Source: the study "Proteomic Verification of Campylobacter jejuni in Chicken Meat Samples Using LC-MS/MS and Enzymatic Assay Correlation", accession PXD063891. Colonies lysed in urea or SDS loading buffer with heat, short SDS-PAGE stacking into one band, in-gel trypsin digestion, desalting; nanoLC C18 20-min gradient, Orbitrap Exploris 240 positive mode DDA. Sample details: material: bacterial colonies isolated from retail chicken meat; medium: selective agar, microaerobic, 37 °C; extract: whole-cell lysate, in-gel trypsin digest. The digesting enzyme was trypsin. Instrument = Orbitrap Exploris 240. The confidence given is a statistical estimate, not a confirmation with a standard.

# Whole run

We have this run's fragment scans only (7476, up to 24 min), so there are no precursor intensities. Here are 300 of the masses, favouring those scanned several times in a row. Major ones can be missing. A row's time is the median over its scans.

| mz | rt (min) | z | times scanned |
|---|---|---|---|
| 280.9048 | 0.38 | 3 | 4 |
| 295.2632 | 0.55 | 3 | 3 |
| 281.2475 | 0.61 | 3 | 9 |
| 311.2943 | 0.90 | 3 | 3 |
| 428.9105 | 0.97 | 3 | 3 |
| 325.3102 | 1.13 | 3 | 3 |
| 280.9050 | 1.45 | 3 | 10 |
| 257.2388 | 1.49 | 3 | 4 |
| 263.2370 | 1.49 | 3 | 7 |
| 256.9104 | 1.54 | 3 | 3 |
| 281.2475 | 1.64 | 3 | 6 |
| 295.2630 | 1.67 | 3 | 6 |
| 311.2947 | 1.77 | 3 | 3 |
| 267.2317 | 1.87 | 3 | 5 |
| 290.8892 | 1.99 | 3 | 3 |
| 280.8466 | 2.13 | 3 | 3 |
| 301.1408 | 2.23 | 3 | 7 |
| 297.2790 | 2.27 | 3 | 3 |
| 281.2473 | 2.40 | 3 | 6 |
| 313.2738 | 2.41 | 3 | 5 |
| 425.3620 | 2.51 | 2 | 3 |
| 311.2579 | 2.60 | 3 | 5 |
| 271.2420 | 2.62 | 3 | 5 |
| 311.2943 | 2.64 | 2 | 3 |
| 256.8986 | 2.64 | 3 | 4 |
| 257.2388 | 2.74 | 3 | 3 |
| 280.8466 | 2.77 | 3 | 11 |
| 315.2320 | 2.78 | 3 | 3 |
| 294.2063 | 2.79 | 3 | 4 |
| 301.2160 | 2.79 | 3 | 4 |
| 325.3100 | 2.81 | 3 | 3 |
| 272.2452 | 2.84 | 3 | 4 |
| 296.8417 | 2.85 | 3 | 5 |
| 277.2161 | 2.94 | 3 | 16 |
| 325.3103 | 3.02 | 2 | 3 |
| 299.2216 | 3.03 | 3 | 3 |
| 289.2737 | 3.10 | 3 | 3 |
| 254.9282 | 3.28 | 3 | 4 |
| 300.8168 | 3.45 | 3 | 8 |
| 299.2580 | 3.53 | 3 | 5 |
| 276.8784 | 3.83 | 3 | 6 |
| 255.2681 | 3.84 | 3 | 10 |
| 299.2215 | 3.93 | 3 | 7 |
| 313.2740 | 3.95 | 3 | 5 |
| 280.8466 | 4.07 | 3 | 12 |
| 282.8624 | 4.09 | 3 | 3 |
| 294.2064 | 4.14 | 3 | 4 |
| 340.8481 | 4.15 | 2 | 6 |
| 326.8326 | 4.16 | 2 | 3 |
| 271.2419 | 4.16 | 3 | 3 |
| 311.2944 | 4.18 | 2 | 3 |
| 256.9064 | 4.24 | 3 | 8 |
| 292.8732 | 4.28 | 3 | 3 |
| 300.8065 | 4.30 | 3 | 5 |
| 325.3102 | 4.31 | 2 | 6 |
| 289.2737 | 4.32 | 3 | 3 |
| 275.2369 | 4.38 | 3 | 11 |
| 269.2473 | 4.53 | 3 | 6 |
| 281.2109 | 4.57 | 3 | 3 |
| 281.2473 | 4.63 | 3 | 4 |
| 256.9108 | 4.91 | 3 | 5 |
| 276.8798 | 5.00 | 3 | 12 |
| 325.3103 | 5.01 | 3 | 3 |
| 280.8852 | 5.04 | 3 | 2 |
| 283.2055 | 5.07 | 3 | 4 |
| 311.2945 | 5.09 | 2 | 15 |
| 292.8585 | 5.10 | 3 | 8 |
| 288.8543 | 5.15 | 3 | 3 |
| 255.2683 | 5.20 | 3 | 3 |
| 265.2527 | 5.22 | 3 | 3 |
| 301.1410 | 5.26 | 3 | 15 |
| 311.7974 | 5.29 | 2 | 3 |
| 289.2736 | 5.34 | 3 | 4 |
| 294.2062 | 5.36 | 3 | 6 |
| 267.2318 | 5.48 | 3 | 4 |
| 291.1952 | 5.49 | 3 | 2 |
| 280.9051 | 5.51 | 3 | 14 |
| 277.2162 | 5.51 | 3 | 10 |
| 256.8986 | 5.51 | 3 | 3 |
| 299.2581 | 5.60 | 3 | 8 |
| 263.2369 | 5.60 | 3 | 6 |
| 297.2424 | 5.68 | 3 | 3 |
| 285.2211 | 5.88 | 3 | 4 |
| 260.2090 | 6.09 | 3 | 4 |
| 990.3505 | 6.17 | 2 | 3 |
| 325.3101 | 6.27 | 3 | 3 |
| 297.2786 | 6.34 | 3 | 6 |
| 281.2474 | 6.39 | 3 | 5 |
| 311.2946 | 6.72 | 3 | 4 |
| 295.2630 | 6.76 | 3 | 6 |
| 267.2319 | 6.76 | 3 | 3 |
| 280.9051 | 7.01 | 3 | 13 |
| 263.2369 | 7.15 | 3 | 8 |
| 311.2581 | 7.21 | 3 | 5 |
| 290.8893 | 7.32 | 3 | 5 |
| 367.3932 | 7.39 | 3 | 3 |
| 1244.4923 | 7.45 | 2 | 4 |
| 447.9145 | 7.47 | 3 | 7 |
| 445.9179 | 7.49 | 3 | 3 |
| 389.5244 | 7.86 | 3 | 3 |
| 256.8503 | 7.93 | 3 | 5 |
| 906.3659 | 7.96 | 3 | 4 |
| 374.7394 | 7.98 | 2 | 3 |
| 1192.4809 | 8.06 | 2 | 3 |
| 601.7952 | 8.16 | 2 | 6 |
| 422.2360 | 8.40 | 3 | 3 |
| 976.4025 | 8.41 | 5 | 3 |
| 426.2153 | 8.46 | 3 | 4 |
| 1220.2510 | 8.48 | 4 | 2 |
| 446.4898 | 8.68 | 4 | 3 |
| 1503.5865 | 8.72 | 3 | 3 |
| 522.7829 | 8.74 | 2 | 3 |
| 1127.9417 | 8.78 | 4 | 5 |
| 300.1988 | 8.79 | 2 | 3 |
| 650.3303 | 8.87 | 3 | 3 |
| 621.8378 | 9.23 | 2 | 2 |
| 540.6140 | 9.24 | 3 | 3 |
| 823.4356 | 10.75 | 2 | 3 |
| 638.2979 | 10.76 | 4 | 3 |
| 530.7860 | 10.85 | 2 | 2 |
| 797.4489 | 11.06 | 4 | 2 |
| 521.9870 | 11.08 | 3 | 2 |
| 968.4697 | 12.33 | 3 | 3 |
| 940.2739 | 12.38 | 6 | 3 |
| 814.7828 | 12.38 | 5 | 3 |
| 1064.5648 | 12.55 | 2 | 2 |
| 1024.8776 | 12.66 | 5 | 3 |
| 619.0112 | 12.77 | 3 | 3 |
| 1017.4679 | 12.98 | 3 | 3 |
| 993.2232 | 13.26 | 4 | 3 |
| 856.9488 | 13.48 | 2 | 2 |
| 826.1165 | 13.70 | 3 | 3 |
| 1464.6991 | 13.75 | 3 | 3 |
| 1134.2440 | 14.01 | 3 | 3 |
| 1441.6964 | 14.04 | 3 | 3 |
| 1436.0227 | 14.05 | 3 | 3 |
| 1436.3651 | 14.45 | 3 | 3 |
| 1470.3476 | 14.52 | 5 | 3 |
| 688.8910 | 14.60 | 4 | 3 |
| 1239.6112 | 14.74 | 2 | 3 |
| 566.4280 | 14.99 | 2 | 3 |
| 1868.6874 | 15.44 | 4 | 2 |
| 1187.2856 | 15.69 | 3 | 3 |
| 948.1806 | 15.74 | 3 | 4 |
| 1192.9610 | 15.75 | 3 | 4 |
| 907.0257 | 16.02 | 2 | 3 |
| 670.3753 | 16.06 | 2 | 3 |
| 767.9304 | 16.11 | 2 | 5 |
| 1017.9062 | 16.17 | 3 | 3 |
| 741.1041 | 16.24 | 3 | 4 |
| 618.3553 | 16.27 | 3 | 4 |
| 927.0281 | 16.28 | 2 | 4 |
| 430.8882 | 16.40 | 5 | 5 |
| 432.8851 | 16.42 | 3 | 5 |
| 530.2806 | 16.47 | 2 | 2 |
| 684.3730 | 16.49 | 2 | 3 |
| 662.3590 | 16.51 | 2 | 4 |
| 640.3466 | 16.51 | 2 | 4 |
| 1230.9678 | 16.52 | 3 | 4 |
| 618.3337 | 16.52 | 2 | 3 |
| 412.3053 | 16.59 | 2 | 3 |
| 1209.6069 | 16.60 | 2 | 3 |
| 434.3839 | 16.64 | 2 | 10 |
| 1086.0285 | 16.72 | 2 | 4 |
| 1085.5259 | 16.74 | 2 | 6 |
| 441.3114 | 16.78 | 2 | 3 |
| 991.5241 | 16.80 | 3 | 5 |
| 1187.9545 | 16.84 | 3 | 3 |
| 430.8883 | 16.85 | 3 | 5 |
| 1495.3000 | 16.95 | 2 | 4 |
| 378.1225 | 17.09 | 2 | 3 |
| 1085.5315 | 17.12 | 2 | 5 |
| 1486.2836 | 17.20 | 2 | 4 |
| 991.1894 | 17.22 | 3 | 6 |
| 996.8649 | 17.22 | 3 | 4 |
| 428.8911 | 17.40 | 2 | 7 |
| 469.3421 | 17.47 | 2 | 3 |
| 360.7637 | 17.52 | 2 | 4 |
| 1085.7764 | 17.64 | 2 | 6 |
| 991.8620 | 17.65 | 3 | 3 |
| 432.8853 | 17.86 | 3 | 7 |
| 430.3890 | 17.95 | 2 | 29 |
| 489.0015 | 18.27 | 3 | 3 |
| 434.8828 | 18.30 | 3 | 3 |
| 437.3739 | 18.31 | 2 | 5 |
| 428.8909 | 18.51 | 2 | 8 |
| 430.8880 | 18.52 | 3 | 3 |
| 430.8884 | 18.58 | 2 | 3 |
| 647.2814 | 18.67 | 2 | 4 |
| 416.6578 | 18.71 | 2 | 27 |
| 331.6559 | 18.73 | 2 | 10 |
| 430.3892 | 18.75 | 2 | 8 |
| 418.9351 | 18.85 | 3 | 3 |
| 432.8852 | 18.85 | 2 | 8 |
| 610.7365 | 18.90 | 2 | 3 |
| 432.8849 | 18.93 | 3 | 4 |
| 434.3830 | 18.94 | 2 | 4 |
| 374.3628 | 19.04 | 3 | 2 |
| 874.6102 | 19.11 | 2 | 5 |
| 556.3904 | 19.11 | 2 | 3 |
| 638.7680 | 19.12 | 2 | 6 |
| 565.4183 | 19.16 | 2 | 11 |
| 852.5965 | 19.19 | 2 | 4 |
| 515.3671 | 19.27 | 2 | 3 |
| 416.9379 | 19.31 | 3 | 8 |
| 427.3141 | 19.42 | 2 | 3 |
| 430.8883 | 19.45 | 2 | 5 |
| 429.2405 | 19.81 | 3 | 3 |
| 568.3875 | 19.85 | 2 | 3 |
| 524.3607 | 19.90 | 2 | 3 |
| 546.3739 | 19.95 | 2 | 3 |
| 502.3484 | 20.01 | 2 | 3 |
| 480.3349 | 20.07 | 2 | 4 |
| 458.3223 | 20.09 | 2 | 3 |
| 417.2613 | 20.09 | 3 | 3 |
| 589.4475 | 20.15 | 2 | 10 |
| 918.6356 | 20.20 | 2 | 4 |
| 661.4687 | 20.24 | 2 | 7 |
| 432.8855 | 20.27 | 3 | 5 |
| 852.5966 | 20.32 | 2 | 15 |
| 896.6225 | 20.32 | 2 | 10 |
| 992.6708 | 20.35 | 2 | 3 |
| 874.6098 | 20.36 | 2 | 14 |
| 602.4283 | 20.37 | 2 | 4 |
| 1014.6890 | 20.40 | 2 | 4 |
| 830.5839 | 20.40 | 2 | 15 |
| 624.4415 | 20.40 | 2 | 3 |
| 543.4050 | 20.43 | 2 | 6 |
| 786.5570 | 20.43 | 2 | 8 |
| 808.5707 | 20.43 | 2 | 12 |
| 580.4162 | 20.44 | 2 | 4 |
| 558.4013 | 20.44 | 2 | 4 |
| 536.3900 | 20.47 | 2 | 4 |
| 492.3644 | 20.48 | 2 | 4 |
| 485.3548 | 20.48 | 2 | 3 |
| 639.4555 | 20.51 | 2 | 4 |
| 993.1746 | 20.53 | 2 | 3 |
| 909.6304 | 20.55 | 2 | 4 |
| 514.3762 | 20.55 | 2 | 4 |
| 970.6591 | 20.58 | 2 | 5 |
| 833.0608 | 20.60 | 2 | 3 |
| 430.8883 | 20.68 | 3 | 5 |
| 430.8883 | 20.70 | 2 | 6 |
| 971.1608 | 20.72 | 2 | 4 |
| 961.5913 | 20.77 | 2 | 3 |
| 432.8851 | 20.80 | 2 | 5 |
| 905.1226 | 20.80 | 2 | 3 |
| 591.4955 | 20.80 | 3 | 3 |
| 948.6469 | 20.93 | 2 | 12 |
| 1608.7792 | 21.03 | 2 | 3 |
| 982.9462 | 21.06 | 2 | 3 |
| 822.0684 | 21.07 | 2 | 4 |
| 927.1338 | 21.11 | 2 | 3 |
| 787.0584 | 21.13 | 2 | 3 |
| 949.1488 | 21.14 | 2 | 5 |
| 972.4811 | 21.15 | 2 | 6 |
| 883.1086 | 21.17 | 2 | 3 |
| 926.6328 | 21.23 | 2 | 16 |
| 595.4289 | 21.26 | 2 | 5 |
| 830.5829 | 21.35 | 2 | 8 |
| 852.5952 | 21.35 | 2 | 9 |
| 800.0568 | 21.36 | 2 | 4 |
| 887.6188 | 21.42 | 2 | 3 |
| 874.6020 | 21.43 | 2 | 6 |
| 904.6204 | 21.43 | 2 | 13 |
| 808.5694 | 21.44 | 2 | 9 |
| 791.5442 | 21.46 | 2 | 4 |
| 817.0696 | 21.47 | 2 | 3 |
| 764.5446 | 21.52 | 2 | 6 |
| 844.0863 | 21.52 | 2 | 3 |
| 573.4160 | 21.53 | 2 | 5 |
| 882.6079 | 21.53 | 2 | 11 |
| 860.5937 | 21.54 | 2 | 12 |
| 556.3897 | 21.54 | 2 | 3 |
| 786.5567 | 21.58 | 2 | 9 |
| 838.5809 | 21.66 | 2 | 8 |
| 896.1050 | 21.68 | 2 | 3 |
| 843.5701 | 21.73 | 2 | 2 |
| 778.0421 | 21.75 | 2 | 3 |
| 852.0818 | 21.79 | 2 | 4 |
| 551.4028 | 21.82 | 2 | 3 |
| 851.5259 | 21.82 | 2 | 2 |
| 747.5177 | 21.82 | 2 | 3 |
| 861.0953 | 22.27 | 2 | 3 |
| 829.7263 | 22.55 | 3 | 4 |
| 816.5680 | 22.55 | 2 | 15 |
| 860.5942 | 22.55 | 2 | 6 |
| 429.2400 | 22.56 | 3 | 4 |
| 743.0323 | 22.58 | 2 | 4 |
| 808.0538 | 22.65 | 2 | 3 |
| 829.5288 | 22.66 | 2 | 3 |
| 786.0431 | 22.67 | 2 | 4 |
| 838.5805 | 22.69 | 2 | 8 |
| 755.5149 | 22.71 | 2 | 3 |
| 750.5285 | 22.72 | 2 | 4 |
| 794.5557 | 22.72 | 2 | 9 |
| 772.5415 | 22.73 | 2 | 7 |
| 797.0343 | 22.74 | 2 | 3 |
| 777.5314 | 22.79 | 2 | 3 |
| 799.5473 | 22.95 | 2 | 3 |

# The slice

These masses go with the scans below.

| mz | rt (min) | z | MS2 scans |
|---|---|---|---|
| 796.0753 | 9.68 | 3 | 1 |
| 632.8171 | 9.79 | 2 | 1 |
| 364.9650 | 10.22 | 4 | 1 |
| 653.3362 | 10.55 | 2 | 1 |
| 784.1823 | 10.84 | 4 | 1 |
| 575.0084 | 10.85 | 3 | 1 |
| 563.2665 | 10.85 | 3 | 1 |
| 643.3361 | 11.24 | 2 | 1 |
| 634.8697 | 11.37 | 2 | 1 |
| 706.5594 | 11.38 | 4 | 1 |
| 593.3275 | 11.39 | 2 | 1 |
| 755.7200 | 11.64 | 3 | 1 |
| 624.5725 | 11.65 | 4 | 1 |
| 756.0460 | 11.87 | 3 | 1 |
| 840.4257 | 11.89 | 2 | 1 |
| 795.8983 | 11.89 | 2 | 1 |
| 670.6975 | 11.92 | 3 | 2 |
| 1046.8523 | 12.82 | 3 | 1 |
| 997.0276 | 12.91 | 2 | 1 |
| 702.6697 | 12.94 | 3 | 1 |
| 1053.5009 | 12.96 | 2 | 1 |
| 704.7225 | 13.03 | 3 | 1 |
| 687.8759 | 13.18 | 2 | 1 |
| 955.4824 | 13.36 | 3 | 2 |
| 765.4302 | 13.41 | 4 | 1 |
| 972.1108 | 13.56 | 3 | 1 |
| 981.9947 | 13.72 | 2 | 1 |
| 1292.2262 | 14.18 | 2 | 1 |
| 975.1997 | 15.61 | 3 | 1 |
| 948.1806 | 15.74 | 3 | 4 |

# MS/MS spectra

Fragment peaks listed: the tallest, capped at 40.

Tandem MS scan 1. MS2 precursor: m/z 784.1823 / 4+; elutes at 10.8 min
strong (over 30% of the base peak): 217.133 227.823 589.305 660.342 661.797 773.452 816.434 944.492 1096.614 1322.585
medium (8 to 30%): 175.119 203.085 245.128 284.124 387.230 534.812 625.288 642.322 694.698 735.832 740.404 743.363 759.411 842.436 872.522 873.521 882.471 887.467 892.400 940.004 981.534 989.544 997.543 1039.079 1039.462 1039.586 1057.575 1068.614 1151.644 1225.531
Fragment matches: 175.119 (y1); 589.305 (y6); 660.342 (y7); 740.404 (b8); 759.411 (y8); 816.434 (y9); 887.467 (y10); 940.004 (b20(2+)); 944.492 (y11); 989.544 (b21(2+)); 997.543 (b11); 1039.079 (b22(2+)); 1039.586 (b22(2+) 13C); 1057.575 (y12); 1068.614 (a12); 1096.614 (b12)
Sequence: AEGGRGVLLSGVPGTDKANVVVIGAGVAGTNAAR, 90%

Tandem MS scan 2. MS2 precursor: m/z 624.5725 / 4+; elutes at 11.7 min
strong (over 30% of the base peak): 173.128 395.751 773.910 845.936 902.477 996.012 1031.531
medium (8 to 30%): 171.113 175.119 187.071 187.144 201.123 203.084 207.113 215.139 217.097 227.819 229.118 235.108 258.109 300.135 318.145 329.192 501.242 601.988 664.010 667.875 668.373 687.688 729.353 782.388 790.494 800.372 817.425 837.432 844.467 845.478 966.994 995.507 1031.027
Fragment matches: 171.113 (VA internal); 173.128 (TV-CO internal); 187.071 (GE internal); 201.123 (TV internal); 207.113 (a2); 217.097 (b2-H2O); 235.108 (b2); 258.109 (AGE internal); 318.145 (b3-H2O); 395.751 (y7(2+)); 601.988 (y16(3+)); 664.010 (y18(3+)); 667.875 (y11(2+)); 668.373 (y11(2+) 13C); 687.688 (y19(3+)); 773.910 (y13(2+)); 790.494 (y7); 817.425 (y14(2+)); 845.936 (y15(2+)); 902.477 (y16(2+)); 966.994 (y17(2+)); 995.507 (y18(2+)); 996.012 (y18(2+) 13C); 1031.027 (y19(2+)); 1031.531 (y19(2+) 13C)
Sequence: FSTVAGELGSPDSWRDVRGFALK, 90%

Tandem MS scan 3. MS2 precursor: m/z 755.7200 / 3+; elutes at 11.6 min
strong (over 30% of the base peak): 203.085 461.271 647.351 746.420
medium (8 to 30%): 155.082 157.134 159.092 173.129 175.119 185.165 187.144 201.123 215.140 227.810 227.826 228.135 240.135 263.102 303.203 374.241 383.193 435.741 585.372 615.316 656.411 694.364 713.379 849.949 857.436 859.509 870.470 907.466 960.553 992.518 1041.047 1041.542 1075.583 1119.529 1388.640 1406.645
Fragment matches: 159.092 (W immonium); 173.129 (LS-CO internal); 187.144 (TI-CO internal); 201.123 (LS internal); 215.140 (TI internal); 228.135 (AGV internal); 263.102 (FD internal); 303.203 (y3); 374.241 (y4); 461.271 (y5); 647.351 (y6); 746.420 (y7); 857.436 (b8); 859.509 (y8); 960.553 (y9); 1075.583 (y10); 1119.529 (b10); 1388.640 (b13-H2O); 1406.645 (b13)
Sequence: VKLSNGEEFDADTIVWSAGVK, 99%

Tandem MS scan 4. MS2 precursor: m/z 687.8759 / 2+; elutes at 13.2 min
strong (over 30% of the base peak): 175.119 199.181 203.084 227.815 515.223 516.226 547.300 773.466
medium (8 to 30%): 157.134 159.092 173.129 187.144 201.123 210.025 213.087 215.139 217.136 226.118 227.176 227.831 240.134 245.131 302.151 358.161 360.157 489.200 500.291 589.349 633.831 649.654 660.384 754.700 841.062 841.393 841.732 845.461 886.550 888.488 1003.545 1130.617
Fragment matches: 175.119 (y1); 217.136 (a2); 245.131 (b2); 302.151 (PGF internal); 358.161 (LDE internal); 360.157 (b3); 489.200 (b4); 547.300 (y5); 660.384 (y6); 773.466 (y7); 886.550 (y8); 1130.617 (y10)
Sequence: MLDEILIPGFAR, 99%

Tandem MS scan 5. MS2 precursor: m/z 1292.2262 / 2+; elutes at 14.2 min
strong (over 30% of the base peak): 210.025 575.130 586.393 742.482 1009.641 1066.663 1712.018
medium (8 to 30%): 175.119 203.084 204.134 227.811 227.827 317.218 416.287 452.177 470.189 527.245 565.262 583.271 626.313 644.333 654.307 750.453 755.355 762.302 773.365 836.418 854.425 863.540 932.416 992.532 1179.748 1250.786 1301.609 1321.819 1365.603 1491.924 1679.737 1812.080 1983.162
Fragment matches: none
Sequence: no confident match

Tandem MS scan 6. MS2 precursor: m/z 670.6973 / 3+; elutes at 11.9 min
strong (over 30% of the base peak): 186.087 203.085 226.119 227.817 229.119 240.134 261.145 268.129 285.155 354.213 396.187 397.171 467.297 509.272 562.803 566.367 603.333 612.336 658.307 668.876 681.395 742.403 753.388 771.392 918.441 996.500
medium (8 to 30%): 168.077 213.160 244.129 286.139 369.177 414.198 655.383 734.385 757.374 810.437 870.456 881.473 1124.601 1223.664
Fragment matches: 168.077 (b2-H2O); 186.087 (b2); 261.145 (y2); 268.129 (b3-NH3); 285.155 (b3); 286.139 (GVE internal); 354.213 (PQK internal); 396.187 (b4-H2O); 397.171 (b4-NH3); 414.198 (b4); 467.297 (IPQK internal); 509.272 (b5-H2O); 566.367 (PQKLV internal); 603.333 (y5); 681.395 (PQKLVD internal); 734.385 (b7-H2O); 742.403 (y13(2+)); 918.441 (y8)
Sequence: QGVEIPQKLVDEADKVIE, 90%

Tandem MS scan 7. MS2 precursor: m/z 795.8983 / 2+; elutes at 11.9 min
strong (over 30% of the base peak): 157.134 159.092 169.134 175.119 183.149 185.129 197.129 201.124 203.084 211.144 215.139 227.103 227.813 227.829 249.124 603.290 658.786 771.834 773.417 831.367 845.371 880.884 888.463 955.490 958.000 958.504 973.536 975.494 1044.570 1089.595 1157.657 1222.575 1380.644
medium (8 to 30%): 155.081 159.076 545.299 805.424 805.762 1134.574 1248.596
Fragment matches: 175.119 (y1); 183.149 (a2); 211.144 (b2); 603.290 (y10-NH3(2+)); 1222.575 (y10); 1380.644 (y12)
Sequence: PIASPEVYAEMIDR, 60%

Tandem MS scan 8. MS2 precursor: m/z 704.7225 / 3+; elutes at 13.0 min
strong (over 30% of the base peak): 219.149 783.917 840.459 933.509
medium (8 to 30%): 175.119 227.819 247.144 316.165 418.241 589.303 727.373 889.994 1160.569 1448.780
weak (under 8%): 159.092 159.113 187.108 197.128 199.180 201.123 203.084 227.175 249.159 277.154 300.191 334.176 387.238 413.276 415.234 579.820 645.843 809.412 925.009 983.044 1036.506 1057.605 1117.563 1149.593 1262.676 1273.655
Fragment matches: 159.113 (VS-CO internal); 175.119 (y1); 187.108 (VS internal); 199.180 (IL-CO internal); 219.149 (a2); 227.175 (IL internal); 247.144 (b2); 249.159 (LY-CO internal); 277.154 (LY internal); 300.191 (SVI internal); 316.165 (b3-H2O); 334.176 (b3); 413.276 (SVIL internal); 415.234 (b4-H2O); 418.241 (y4); 589.303 (y10(2+)); 645.843 (y11(2+)); 727.373 (y12(2+)); 783.917 (y13(2+)); 809.412 (y7); 840.459 (y14(2+)); 889.994 (y15(2+)); 933.509 (y16(2+)); 983.044 (y17(2+)); 1160.569 (y10-NH3); 1273.655 (y11-NH3)
Sequence: FVSVILYLPRDLYDTAAR, 99%

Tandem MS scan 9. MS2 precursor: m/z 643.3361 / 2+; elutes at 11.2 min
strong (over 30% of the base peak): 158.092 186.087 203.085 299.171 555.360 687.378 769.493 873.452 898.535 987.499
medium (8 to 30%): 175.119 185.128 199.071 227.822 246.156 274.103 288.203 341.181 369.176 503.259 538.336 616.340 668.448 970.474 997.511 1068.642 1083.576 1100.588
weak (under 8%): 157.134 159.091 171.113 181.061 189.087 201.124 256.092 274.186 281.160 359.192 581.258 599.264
Fragment matches: 157.134 (AL-CO internal); 158.092 (a2); 159.091 (W immonium); 175.119 (y1); 185.128 (AL internal); 186.087 (b2); 246.156 (y2); 281.160 (b3-H2O); 299.171 (b3); 503.259 (y4); 616.340 (y5); 687.378 (y6); 873.452 (y7); 970.474 (y8-NH3); 987.499 (y8); 1100.588 (y9)
Sequence: NALNWAIQEAR, 99%

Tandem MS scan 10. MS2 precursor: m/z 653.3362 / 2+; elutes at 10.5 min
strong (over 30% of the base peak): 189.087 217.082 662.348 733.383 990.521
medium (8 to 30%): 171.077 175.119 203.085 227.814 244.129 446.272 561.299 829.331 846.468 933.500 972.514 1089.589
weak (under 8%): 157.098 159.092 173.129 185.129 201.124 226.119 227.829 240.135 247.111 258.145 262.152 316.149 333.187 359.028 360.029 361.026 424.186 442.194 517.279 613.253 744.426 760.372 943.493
Fragment matches: 157.098 (VG internal); 173.129 (SL-CO internal); 175.119 (y1); 185.129 (LA internal); 189.087 (a2); 201.124 (SL internal); 217.082 (b2); 226.119 (VGS-H2O internal); 240.135 (GSL-H2O internal); 244.129 (VGS internal); 258.145 (GSL internal); 262.152 (y2); 316.149 (b3); 333.187 (y3); 442.194 (b5-H2O); 446.272 (y4); 561.299 (y5); 662.348 (y6); 733.383 (y7); 846.468 (y8); 933.500 (y9); 972.514 (y10-H2O); 990.521 (y10); 1089.589 (y11)
Sequence: SEVGSLATDLASR, 99%

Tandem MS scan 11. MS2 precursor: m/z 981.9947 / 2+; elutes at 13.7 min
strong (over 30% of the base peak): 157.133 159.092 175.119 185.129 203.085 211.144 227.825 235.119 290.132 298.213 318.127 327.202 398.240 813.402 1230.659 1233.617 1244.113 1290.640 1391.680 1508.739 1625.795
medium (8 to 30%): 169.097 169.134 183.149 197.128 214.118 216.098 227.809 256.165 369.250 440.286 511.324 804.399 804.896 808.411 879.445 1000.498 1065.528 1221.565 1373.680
Fragment matches: 159.092 (W immonium); 290.132 (a2); 318.127 (b2); 1230.659 (y11)
Sequence: MWITNSPVSDVMVVWAK, 60%

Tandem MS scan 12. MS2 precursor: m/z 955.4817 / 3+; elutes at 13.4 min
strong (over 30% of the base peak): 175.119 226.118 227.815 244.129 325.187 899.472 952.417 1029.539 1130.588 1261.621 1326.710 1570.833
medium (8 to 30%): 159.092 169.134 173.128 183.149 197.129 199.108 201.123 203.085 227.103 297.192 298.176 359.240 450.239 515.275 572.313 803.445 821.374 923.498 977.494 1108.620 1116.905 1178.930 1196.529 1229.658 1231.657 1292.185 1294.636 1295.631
Fragment matches: 169.134 (VP-CO internal); 173.128 (TV-CO internal); 175.119 (y1); 197.129 (VP internal); 199.108 (TP internal); 201.123 (TV internal); 226.118 (b3-H2O); 227.103 (PE internal); 244.129 (b3); 298.176 (TVP internal); 325.187 (b4-H2O); 359.240 (y3); 515.275 (y9(2+)); 803.445 (y7); 1029.539 (y9); 1130.588 (y10); 1229.658 (y11); 1261.621 (y22(2+)); 1326.710 (y12); 1570.833 (y14)
Sequence: AATVPEETIHNMPFPVTPEMVVDALR, 90%

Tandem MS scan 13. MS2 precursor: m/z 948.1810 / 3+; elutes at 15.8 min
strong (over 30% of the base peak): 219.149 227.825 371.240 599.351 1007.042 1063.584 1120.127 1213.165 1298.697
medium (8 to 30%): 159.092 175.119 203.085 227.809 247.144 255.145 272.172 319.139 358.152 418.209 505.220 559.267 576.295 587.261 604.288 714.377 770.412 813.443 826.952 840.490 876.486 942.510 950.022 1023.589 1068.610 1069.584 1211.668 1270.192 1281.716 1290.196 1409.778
Fragment matches: 159.092 (W immonium); 175.119 (y1); 219.149 (a2); 247.144 (b2); 255.145 (y2-NH3); 272.172 (y2); 319.139 (FGN internal); 358.152 (GNW internal); 371.240 (y3); 418.209 (b4); 505.220 (FGNW internal); 576.295 (a5); 587.261 (b5-NH3); 599.351 (y5); 604.288 (b5); 714.377 (y6); 770.412 (y14(2+)); 813.443 (y7); 826.952 (y15(2+)); 876.486 (y16(2+)); 942.510 (p-NH3(3+)); 950.022 (y17(2+)); 1007.042 (y18(2+)); 1023.589 (y9); 1063.584 (y19(2+)); 1120.127 (y20(2+)); 1211.668 (y11); 1213.165 (y21(2+)); 1270.192 (y22(2+)); 1298.697 (y23(2+))
Sequence: VFGNWILNFVLGRDTSPLVDLDVPR, 99%

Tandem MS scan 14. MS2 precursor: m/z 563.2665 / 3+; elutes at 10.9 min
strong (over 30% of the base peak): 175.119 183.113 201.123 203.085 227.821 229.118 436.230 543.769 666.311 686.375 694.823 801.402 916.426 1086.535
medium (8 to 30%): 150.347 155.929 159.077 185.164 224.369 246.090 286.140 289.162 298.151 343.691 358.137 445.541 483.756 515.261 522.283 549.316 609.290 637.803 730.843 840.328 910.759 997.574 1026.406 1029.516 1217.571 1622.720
Fragment matches: 175.119 (y1); 201.123 (a2); 229.118 (b2); 246.090 (GGM internal); 286.140 (GLD internal); 289.162 (y2); 343.691 (y5(2+)); 436.230 (y3); 515.261 (y8(2+)); 543.769 (y9(2+)); 549.316 (y4); 609.290 (y10(2+)); 637.803 (y11(2+)); 666.311 (y12(2+)); 686.375 (y5); 694.823 (y13(2+)); 801.402 (y6); 916.426 (y7); 1029.516 (y8); 1086.535 (y9); 1217.571 (y10)
Sequence: LDAGGGMGLDDHIFNR, 99%

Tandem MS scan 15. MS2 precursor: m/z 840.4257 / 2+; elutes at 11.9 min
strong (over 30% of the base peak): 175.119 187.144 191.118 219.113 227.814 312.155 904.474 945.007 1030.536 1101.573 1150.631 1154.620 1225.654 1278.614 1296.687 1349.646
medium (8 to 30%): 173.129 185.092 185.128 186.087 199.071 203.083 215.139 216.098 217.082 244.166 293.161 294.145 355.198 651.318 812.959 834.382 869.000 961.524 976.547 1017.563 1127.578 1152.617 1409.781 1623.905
Fragment matches: 175.119 (y1); 244.166 (a3); 1030.536 (y10); 1101.573 (y11)
Sequence: GITSGYAPLGAMIASDR, 60%

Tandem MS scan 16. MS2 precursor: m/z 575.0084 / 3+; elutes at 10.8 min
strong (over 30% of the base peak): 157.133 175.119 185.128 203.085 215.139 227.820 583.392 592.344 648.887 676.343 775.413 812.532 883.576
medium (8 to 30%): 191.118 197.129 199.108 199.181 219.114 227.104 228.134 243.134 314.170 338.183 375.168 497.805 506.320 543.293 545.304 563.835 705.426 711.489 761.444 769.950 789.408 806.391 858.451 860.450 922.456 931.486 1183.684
Fragment matches: 157.133 (a2); 175.119 (y1); 185.128 (b2); 215.139 (LE-CO internal); 243.134 (LE internal); 314.170 (b3); 497.805 (y9-NH3(2+)); 506.320 (y9(2+)); 563.835 (y10(2+)); 583.392 (y5); 592.344 (y11(2+)); 648.887 (y12(2+)); 705.426 (y13(2+)); 711.489 (y6); 761.444 (y14-NH3(2+)); 769.950 (y14(2+)); 812.532 (y7); 883.576 (y8); 1183.684 (y11)
Sequence: ALEILGDQATKPLVVR, 99%

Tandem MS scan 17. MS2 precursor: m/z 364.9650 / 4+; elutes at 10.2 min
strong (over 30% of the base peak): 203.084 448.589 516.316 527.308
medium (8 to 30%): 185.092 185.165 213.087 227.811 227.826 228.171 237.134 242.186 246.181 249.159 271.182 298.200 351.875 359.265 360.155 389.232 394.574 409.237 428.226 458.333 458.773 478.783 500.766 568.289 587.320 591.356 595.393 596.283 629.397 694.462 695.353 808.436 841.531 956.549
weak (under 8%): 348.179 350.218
Fragment matches: 271.182 (y4(2+)); 409.237 (y6(2+)); 448.589 (y11(3+)); 458.773 (y7(2+))
Sequence: LGRVDVFELRPR, 70%

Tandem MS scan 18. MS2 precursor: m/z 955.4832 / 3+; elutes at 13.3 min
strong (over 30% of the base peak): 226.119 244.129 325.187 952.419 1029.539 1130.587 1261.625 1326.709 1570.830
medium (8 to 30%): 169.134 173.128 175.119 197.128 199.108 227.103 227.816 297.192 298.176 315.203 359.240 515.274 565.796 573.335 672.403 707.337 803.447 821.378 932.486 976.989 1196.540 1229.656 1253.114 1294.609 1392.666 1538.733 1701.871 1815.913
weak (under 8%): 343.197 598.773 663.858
The same precursor as scan 12 and at about the same time. The peaks in common include that scan's y7, y9, y9(2+), y10, y11, y12, y14 and y22(2+).
Fragment matches: 169.134 (VP-CO internal); 175.119 (y1); 197.128 (VP internal); 199.108 (TP internal); 226.119 (b3-H2O); 227.103 (PE internal); 244.129 (b3); 298.176 (TVP internal); 315.203 (a4); 325.187 (b4-H2O); 343.197 (b4); 359.240 (y3); 515.274 (y9(2+)); 565.796 (y10(2+)); 573.335 (y5); 663.858 (y12(2+)); 672.403 (y6); 707.337 (PEETIH internal); 803.447 (y7); 932.486 (y8); 976.989 (y17(2+)); 1029.539 (y9); 1130.587 (y10); 1229.656 (y11); 1253.114 (y22-NH3(2+)); 1261.625 (y22(2+)); 1294.609 (b12); 1326.709 (y12); 1538.733 (b14); 1570.830 (y14); 1701.871 (y15); 1815.913 (y16)
Sequence: AATVPEETIHNMPFPVTPEMVVDALR, 99%

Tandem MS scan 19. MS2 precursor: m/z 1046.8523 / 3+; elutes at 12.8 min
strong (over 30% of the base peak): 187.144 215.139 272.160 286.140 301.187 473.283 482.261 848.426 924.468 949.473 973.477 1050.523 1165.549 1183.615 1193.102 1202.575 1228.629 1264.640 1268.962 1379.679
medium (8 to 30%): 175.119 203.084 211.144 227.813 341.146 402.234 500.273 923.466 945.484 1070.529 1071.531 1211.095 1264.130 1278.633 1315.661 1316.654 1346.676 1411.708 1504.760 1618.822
Fragment matches: 175.119 (y1); 187.144 (LT-CO internal); 211.144 (PL internal); 215.139 (LT internal); 473.283 (y5); 848.426 (y8); 945.484 (a9); 949.473 (y9); 973.477 (b9); 1050.523 (y10); 1070.529 (b10); 1071.531 (b10 13C); 1165.549 (y11); 1183.615 (b11); 1278.633 (y12); 1346.676 (b12); 1379.679 (y13)
Sequence: DSLRLEAGMPLYGNELTLDTTPYDAGLGR, 90%

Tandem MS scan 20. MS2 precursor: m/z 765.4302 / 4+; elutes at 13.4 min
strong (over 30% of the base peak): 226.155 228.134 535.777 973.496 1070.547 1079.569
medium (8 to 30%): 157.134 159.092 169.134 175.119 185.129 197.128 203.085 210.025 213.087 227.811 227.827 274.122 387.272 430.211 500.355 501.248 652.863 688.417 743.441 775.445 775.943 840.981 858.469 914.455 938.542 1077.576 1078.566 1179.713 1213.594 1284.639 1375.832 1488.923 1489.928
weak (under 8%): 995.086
Fragment matches: 169.134 (PV-CO internal); 175.119 (y1); 197.128 (PV internal); 203.085 (MA internal); 213.087 (PD internal); 228.134 (b2); 274.122 (MAA internal); 387.272 (y3); 430.211 (b4); 500.355 (y4); 501.248 (b5); 535.777 (y9(2+)); 743.441 (y6); 858.469 (y7); 938.542 (b17(2+)); 973.496 (y8); 995.086 (b18(2+)); 1070.547 (y9)
Sequence: VQMAAPTLDKLRELIPVLPDDNELLVR, 90%

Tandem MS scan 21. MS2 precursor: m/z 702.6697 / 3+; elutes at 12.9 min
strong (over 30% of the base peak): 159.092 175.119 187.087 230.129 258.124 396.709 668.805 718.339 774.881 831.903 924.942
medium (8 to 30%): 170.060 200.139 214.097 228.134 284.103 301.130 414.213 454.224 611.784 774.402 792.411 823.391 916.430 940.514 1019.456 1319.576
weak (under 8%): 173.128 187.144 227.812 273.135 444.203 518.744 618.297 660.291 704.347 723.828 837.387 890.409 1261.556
Fragment matches: 159.092 (W immonium); 175.119 (y1); 200.139 (NI-CO internal); 228.134 (NI internal); 230.129 (a2); 258.124 (b2); 273.135 (WN-CO internal); 301.130 (WN internal); 396.709 (y7(2+)); 414.213 (WNI internal); 444.203 (b3); 454.224 (y8(2+)); 518.744 (y9(2+)); 611.784 (y10(2+)); 660.291 (y11-NH3(2+)); 668.805 (y11(2+)); 704.347 (y6-NH3); 718.339 (y12(2+)); 774.402 (y7-H2O); 774.881 (y13(2+)); 792.411 (y7); 823.391 (y14-NH3(2+)); 831.903 (y14(2+)); 890.409 (y8-NH3); 916.430 (y15-NH3(2+)); 924.942 (y15(2+)); 1019.456 (y9-NH3); 1319.576 (y11-NH3)
Sequence: AWWNIVNWEDAGARFDR, 99%

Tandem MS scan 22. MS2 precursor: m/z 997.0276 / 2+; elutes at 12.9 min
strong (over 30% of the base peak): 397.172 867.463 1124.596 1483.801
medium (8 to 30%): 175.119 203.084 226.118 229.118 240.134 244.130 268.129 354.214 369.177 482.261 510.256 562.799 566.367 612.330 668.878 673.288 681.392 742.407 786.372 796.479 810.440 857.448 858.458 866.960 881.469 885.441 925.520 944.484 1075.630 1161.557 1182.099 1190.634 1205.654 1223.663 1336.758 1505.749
Against scan 6, the neutral mass is about 17.03 Da lighter. Shared peaks include that scan's y13(2+). Shifted by that mass: that scan's b3 to 268.129, b4 to 397.172.
Fragment matches: 240.134 (a3); 268.129 (b3); 354.214 (PQK internal); 369.177 (a4); 397.172 (b4); 482.261 (a5); 510.256 (b5); 566.367 (PQKLV internal); 681.392 (PQKLVD internal); 742.407 (y13(2+)); 866.960 (b16(2+)); 867.463 (b16(2+) 13C); 1190.634 (b11); 1483.801 (y13); 1505.749 (b14)
Sequence: [Gln->pyro-Glu]-QGVEIPQKLVDEADKVIE, 90%

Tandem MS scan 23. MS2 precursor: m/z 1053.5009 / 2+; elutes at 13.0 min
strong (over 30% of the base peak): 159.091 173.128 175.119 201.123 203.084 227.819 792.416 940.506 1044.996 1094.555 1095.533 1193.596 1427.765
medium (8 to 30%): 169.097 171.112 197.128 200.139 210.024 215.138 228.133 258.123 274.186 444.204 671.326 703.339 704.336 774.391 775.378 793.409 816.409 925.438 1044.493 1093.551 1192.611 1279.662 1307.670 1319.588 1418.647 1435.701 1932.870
The same neutral mass as scan 21, at another charge and at about the same time. Shared peaks include that scan's b2, b3, y1 and y7.
Fragment matches: 159.091 (W immonium); 175.119 (y1); 258.123 (b2); 444.204 (b3); 671.326 (b5); 704.336 (y6-NH3); 774.391 (y7-H2O); 775.378 (y7-NH3); 792.416 (y7); 1044.493 (p-H2O(2+)); 1044.996 (p-NH3(2+)); 1319.588 (y11-NH3); 1418.647 (y12-NH3)
Sequence: AWWNIVNWEDAGARFDR, 90%

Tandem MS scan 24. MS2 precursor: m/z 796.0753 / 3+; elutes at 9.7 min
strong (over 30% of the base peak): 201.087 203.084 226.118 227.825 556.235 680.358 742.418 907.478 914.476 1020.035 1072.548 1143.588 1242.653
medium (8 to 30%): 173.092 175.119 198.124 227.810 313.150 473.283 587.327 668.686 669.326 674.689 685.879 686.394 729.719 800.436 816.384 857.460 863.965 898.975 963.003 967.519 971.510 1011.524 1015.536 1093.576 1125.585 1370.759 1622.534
Fragment matches: 173.092 (a2); 175.119 (y1); 198.124 (PQ-CO internal); 201.087 (b2); 226.118 (PQ internal); 313.150 (PQS internal); 473.283 (y4); 556.235 (b5-NH3); 587.327 (y5); 680.358 (y22(3+)); 685.879 (y15(2+)); 686.394 (y6); 742.418 (y16(2+)); 800.436 (y8); 857.460 (y9); 863.965 (y19(2+)); 898.975 (y20-NH3(2+)); 907.478 (y20(2+)); 914.476 (y10); 963.003 (y21-NH3(2+)); 971.510 (y21(2+)); 1011.524 (y22-NH3(2+)); 1015.536 (y11); 1020.035 (y22(2+)); 1072.548 (y12); 1093.576 (y23(2+)); 1125.585 (y13-H2O); 1143.588 (y13); 1242.653 (y14); 1370.759 (y15)
Sequence: AEFPQSGADIKVAGTGGGGVNAVQR, 99%

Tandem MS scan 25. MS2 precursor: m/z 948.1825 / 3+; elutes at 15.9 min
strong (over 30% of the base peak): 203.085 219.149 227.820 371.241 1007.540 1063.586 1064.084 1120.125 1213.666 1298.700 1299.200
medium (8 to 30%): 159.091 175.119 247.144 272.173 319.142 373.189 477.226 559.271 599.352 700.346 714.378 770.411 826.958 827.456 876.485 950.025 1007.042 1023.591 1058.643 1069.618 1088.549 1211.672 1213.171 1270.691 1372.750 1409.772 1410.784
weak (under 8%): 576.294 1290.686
Same precursor as scan 13 and at about the same time. Recurring here: that scan's y15(2+), y16(2+), y17(2+), y18(2+), y19(2+), y20(2+), y21(2+) and y23(2+).
Fragment matches: 159.091 (W immonium); 175.119 (y1); 219.149 (a2); 247.144 (b2); 272.173 (y2); 319.142 (FGN internal); 371.241 (y3); 599.352 (y5); 700.346 (b6-NH3); 714.378 (y6); 770.411 (y14(2+)); 826.958 (y15(2+)); 827.456 (y15(2+) 13C); 876.485 (y16(2+)); 950.025 (y17(2+)); 1007.042 (y18(2+)); 1007.540 (y18(2+) 13C); 1023.591 (y9); 1063.586 (y19(2+)); 1064.084 (y19(2+) 13C); 1120.125 (y20(2+)); 1211.672 (y11); 1213.171 (y21(2+)); 1213.666 (y21(2+) 13C); 1298.700 (y23(2+)); 1299.200 (y23(2+) 13C)
Sequence: VFGNWILNFVLGRDTSPLVDLDVPR, 99%

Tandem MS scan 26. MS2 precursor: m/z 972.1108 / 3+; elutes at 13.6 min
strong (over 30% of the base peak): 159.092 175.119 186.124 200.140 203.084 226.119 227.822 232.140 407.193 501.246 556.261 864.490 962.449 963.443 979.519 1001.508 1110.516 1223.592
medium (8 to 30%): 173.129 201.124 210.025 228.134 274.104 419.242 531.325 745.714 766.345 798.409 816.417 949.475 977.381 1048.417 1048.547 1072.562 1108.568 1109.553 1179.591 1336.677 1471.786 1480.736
Fragment matches: 159.092 (W immonium); 175.119 (y1); 232.140 (y2); 274.104 (TGD internal); 531.325 (y5); 864.490 (y8); 977.381 (b7); 979.519 (y9); 1048.417 (b8); 1108.568 (y10); 1223.592 (y11); 1336.677 (y12); 1480.736 (y14)
Sequence: EFHDDWFATGDLGSLDEDGYLSIVGR, 90%

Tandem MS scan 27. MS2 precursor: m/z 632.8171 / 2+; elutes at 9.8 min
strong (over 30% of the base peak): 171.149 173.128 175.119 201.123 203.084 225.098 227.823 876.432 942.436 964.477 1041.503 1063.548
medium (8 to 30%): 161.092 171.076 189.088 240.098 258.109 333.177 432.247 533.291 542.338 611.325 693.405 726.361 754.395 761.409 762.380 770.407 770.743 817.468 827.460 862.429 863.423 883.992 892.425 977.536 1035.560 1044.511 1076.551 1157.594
Fragment matches: 161.092 (a2); 171.076 (b2-H2O); 189.088 (b2); 258.109 (b3-H2O); 333.177 (y3); 432.247 (y4); 533.291 (y5); 761.409 (y7); 876.432 (y8); 1076.551 (y10)
Sequence: STSLDDITVEGK, 99%

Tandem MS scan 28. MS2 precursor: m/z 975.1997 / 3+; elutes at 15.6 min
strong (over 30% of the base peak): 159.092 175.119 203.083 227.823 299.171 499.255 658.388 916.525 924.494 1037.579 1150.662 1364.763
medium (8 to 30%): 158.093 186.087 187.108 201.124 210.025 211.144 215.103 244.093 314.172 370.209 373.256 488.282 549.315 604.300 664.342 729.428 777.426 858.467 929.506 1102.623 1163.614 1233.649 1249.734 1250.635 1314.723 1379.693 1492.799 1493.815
Fragment matches: 158.093 (y1-NH3); 175.119 (y1); 549.315 (b6)
Sequence: VAAHAVLLASGHSASVFLRSSRGTASLTR with an M+1 precursor, 25%; or DLAGTVVLVGVPTPEMELSVPLLDVFGR, 10%
More than one sequence is compatible with the scan.
Likely also present: DVENQDVLLFIDNIFR, charge 2, m/z 975.50; its peaks: 215.103 (b2); 664.342 (y5); 777.426 (y6); 924.494 (y7); 1037.579 (y8); 1150.662 (y9); 1249.734 (y10); 1364.763 (y11)

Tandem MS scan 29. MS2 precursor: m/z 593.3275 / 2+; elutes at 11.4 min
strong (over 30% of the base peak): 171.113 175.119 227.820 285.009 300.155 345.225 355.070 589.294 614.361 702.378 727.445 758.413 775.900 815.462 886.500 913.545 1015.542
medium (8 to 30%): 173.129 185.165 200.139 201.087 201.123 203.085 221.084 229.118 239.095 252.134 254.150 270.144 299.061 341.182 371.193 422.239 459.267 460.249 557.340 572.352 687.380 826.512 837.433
Fragment matches: 171.113 (b2); 175.119 (y1); 201.087 (EA internal); 201.123 (VE-CO internal); 229.118 (VE internal); 300.155 (b3); 345.225 (y3); 371.193 (b4); 460.249 (y4); 589.294 (y5); 702.378 (y6); 815.462 (y7); 886.500 (y8); 1015.542 (y9)
Sequence: AVEALLEDVAR, 99%

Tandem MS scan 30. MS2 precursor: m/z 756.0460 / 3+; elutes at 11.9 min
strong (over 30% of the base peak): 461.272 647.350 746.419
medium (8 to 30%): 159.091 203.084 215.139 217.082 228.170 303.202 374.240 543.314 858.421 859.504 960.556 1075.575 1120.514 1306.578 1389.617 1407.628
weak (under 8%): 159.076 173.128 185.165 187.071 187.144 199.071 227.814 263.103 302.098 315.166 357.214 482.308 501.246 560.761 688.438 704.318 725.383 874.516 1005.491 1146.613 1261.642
Against scan 3, the neutral mass is about 0.98 Da heavier. The peaks in common include scan 3's y3, y4, y5, y6, y7, y8, y9 and y10. Shifted by that mass: that scan's b8 to 858.421, b10 to 1120.514, b13 to 1407.628.
Fragment matches: 159.076 (SA internal); 159.091 (W immonium); 187.071 (GE internal); 187.144 (TI-CO internal); 199.071 (DT-H2O internal); 215.139 (TI internal); 217.082 (DT internal); 228.170 (b2); 263.103 (FD internal); 302.098 (N[Deamidated]GE internal); 303.202 (y3); 315.166 (SAGV internal); 357.214 (y4-NH3); 374.240 (y4); 461.272 (y5); 543.314 (b5); 560.761 (b10(2+)); 647.350 (y6); 704.318 (b13(2+)); 746.419 (y7); 858.421 (b8); 859.504 (y8); 960.556 (y9); 1005.491 (b9); 1075.575 (y10); 1120.514 (b10); 1146.613 (y11); 1261.642 (y12); 1306.578 (b12); 1389.617 (b13-H2O); 1407.628 (b13)
Sequence: VKLSN[Deamidated]GEEFDADTIVWSAGVK, 95%

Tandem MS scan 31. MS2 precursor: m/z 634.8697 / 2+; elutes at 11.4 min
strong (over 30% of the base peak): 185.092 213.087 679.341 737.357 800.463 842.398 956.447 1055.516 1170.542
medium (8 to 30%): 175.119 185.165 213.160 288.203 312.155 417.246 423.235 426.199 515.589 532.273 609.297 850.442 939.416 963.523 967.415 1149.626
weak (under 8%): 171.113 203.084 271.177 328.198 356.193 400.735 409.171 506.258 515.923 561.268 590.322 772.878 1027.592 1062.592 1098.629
Fragment matches: 171.113 (b2); 175.119 (y1); 328.198 (a5); 356.193 (b5); 400.735 (y8(2+)); 590.322 (y6); 800.463 (y8); 1027.592 (y11); 1098.629 (y12)
Sequence: GIAGGLPLSAVTGR, 90%
Likely also present: PDVNYFDELR, charge 2, m/z 634.30; its peaks: 213.087 (b2); 288.203 (y2); 312.155 (b3); 417.246 (y3); 426.199 (b4); 532.273 (y4); 679.341 (y5); 956.447 (y7); 1055.516 (y8); 1170.542 (y9)

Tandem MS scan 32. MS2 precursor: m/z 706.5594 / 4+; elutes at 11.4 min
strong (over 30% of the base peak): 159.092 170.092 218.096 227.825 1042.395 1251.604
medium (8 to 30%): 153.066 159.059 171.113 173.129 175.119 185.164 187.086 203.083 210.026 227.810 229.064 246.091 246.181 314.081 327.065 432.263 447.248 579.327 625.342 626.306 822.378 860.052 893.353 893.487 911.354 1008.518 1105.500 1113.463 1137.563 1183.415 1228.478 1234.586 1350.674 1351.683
Fragment matches: 159.092 (W immonium); 218.096 (a2); 229.064 (b2-NH3); 246.091 (b2); 246.181 (y2); 432.263 (y3); 447.248 (y7(2+)); 579.327 (y4); 626.306 (y10(2+)); 860.052 (y21(3+)); 893.487 (y7); 1008.518 (y8); 1137.563 (y9); 1234.586 (y10-NH3); 1251.604 (y10); 1350.674 (y11); 1351.683 (y11 13C)
Sequence: NMN[Deamidated]GYSSHTYMWVNEDGEKFWVK, 85%

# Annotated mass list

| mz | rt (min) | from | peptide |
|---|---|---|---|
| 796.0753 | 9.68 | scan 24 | AEFPQSGADIKVAGTGGGGVNAVQR |
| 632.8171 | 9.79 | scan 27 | STSLDDITVEGK |
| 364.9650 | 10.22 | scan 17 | LGRVDVFELRPR (uncertain) |
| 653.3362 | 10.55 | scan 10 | SEVGSLATDLASR |
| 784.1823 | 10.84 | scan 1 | AEGGRGVLLSGVPGTDKANVVVIGAGVAGTNAAR |
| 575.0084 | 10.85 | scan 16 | ALEILGDQATKPLVVR |
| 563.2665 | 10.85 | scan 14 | LDAGGGMGLDDHIFNR |
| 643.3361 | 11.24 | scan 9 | NALNWAIQEAR |
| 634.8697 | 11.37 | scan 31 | GIAGGLPLSAVTGR |
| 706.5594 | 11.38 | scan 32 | NMN[Deamidated]GYSSHTYMWVNEDGEKFWVK |
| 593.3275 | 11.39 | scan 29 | AVEALLEDVAR |
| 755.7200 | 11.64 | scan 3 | VKLSNGEEFDADTIVWSAGVK |
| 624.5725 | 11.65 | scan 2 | FSTVAGELGSPDSWRDVRGFALK |
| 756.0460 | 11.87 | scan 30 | VKLSN[Deamidated]GEEFDADTIVWSAGVK |
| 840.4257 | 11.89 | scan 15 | GITSGYAPLGAMIASDR (uncertain) |
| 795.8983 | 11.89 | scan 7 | PIASPEVYAEMIDR (uncertain) |
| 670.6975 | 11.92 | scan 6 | QGVEIPQKLVDEADKVIE |
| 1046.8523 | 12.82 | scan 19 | DSLRLEAGMPLYGNELTLDTTPYDAGLGR |
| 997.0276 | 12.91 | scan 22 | [Gln->pyro-Glu]-QGVEIPQKLVDEADKVIE |
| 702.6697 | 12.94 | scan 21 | AWWNIVNWEDAGARFDR |
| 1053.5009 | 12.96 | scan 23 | AWWNIVNWEDAGARFDR |
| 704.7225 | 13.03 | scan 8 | FVSVILYLPRDLYDTAAR |
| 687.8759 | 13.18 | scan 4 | MLDEILIPGFAR |
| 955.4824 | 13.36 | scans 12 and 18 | AATVPEETIHNMPFPVTPEMVVDALR |
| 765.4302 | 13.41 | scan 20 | VQMAAPTLDKLRELIPVLPDDNELLVR |
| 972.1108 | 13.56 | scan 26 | EFHDDWFATGDLGSLDEDGYLSIVGR |
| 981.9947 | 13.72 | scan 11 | MWITNSPVSDVMVVWAK (uncertain) |
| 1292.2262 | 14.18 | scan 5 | not assigned |
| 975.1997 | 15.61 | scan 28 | VAAHAVLLASGHSASVFLRSSRGTASLTR with an M+1 precursor (only a guess) |
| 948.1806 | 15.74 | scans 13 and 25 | VFGNWILNFVLGRDTSPLVDLDVPR |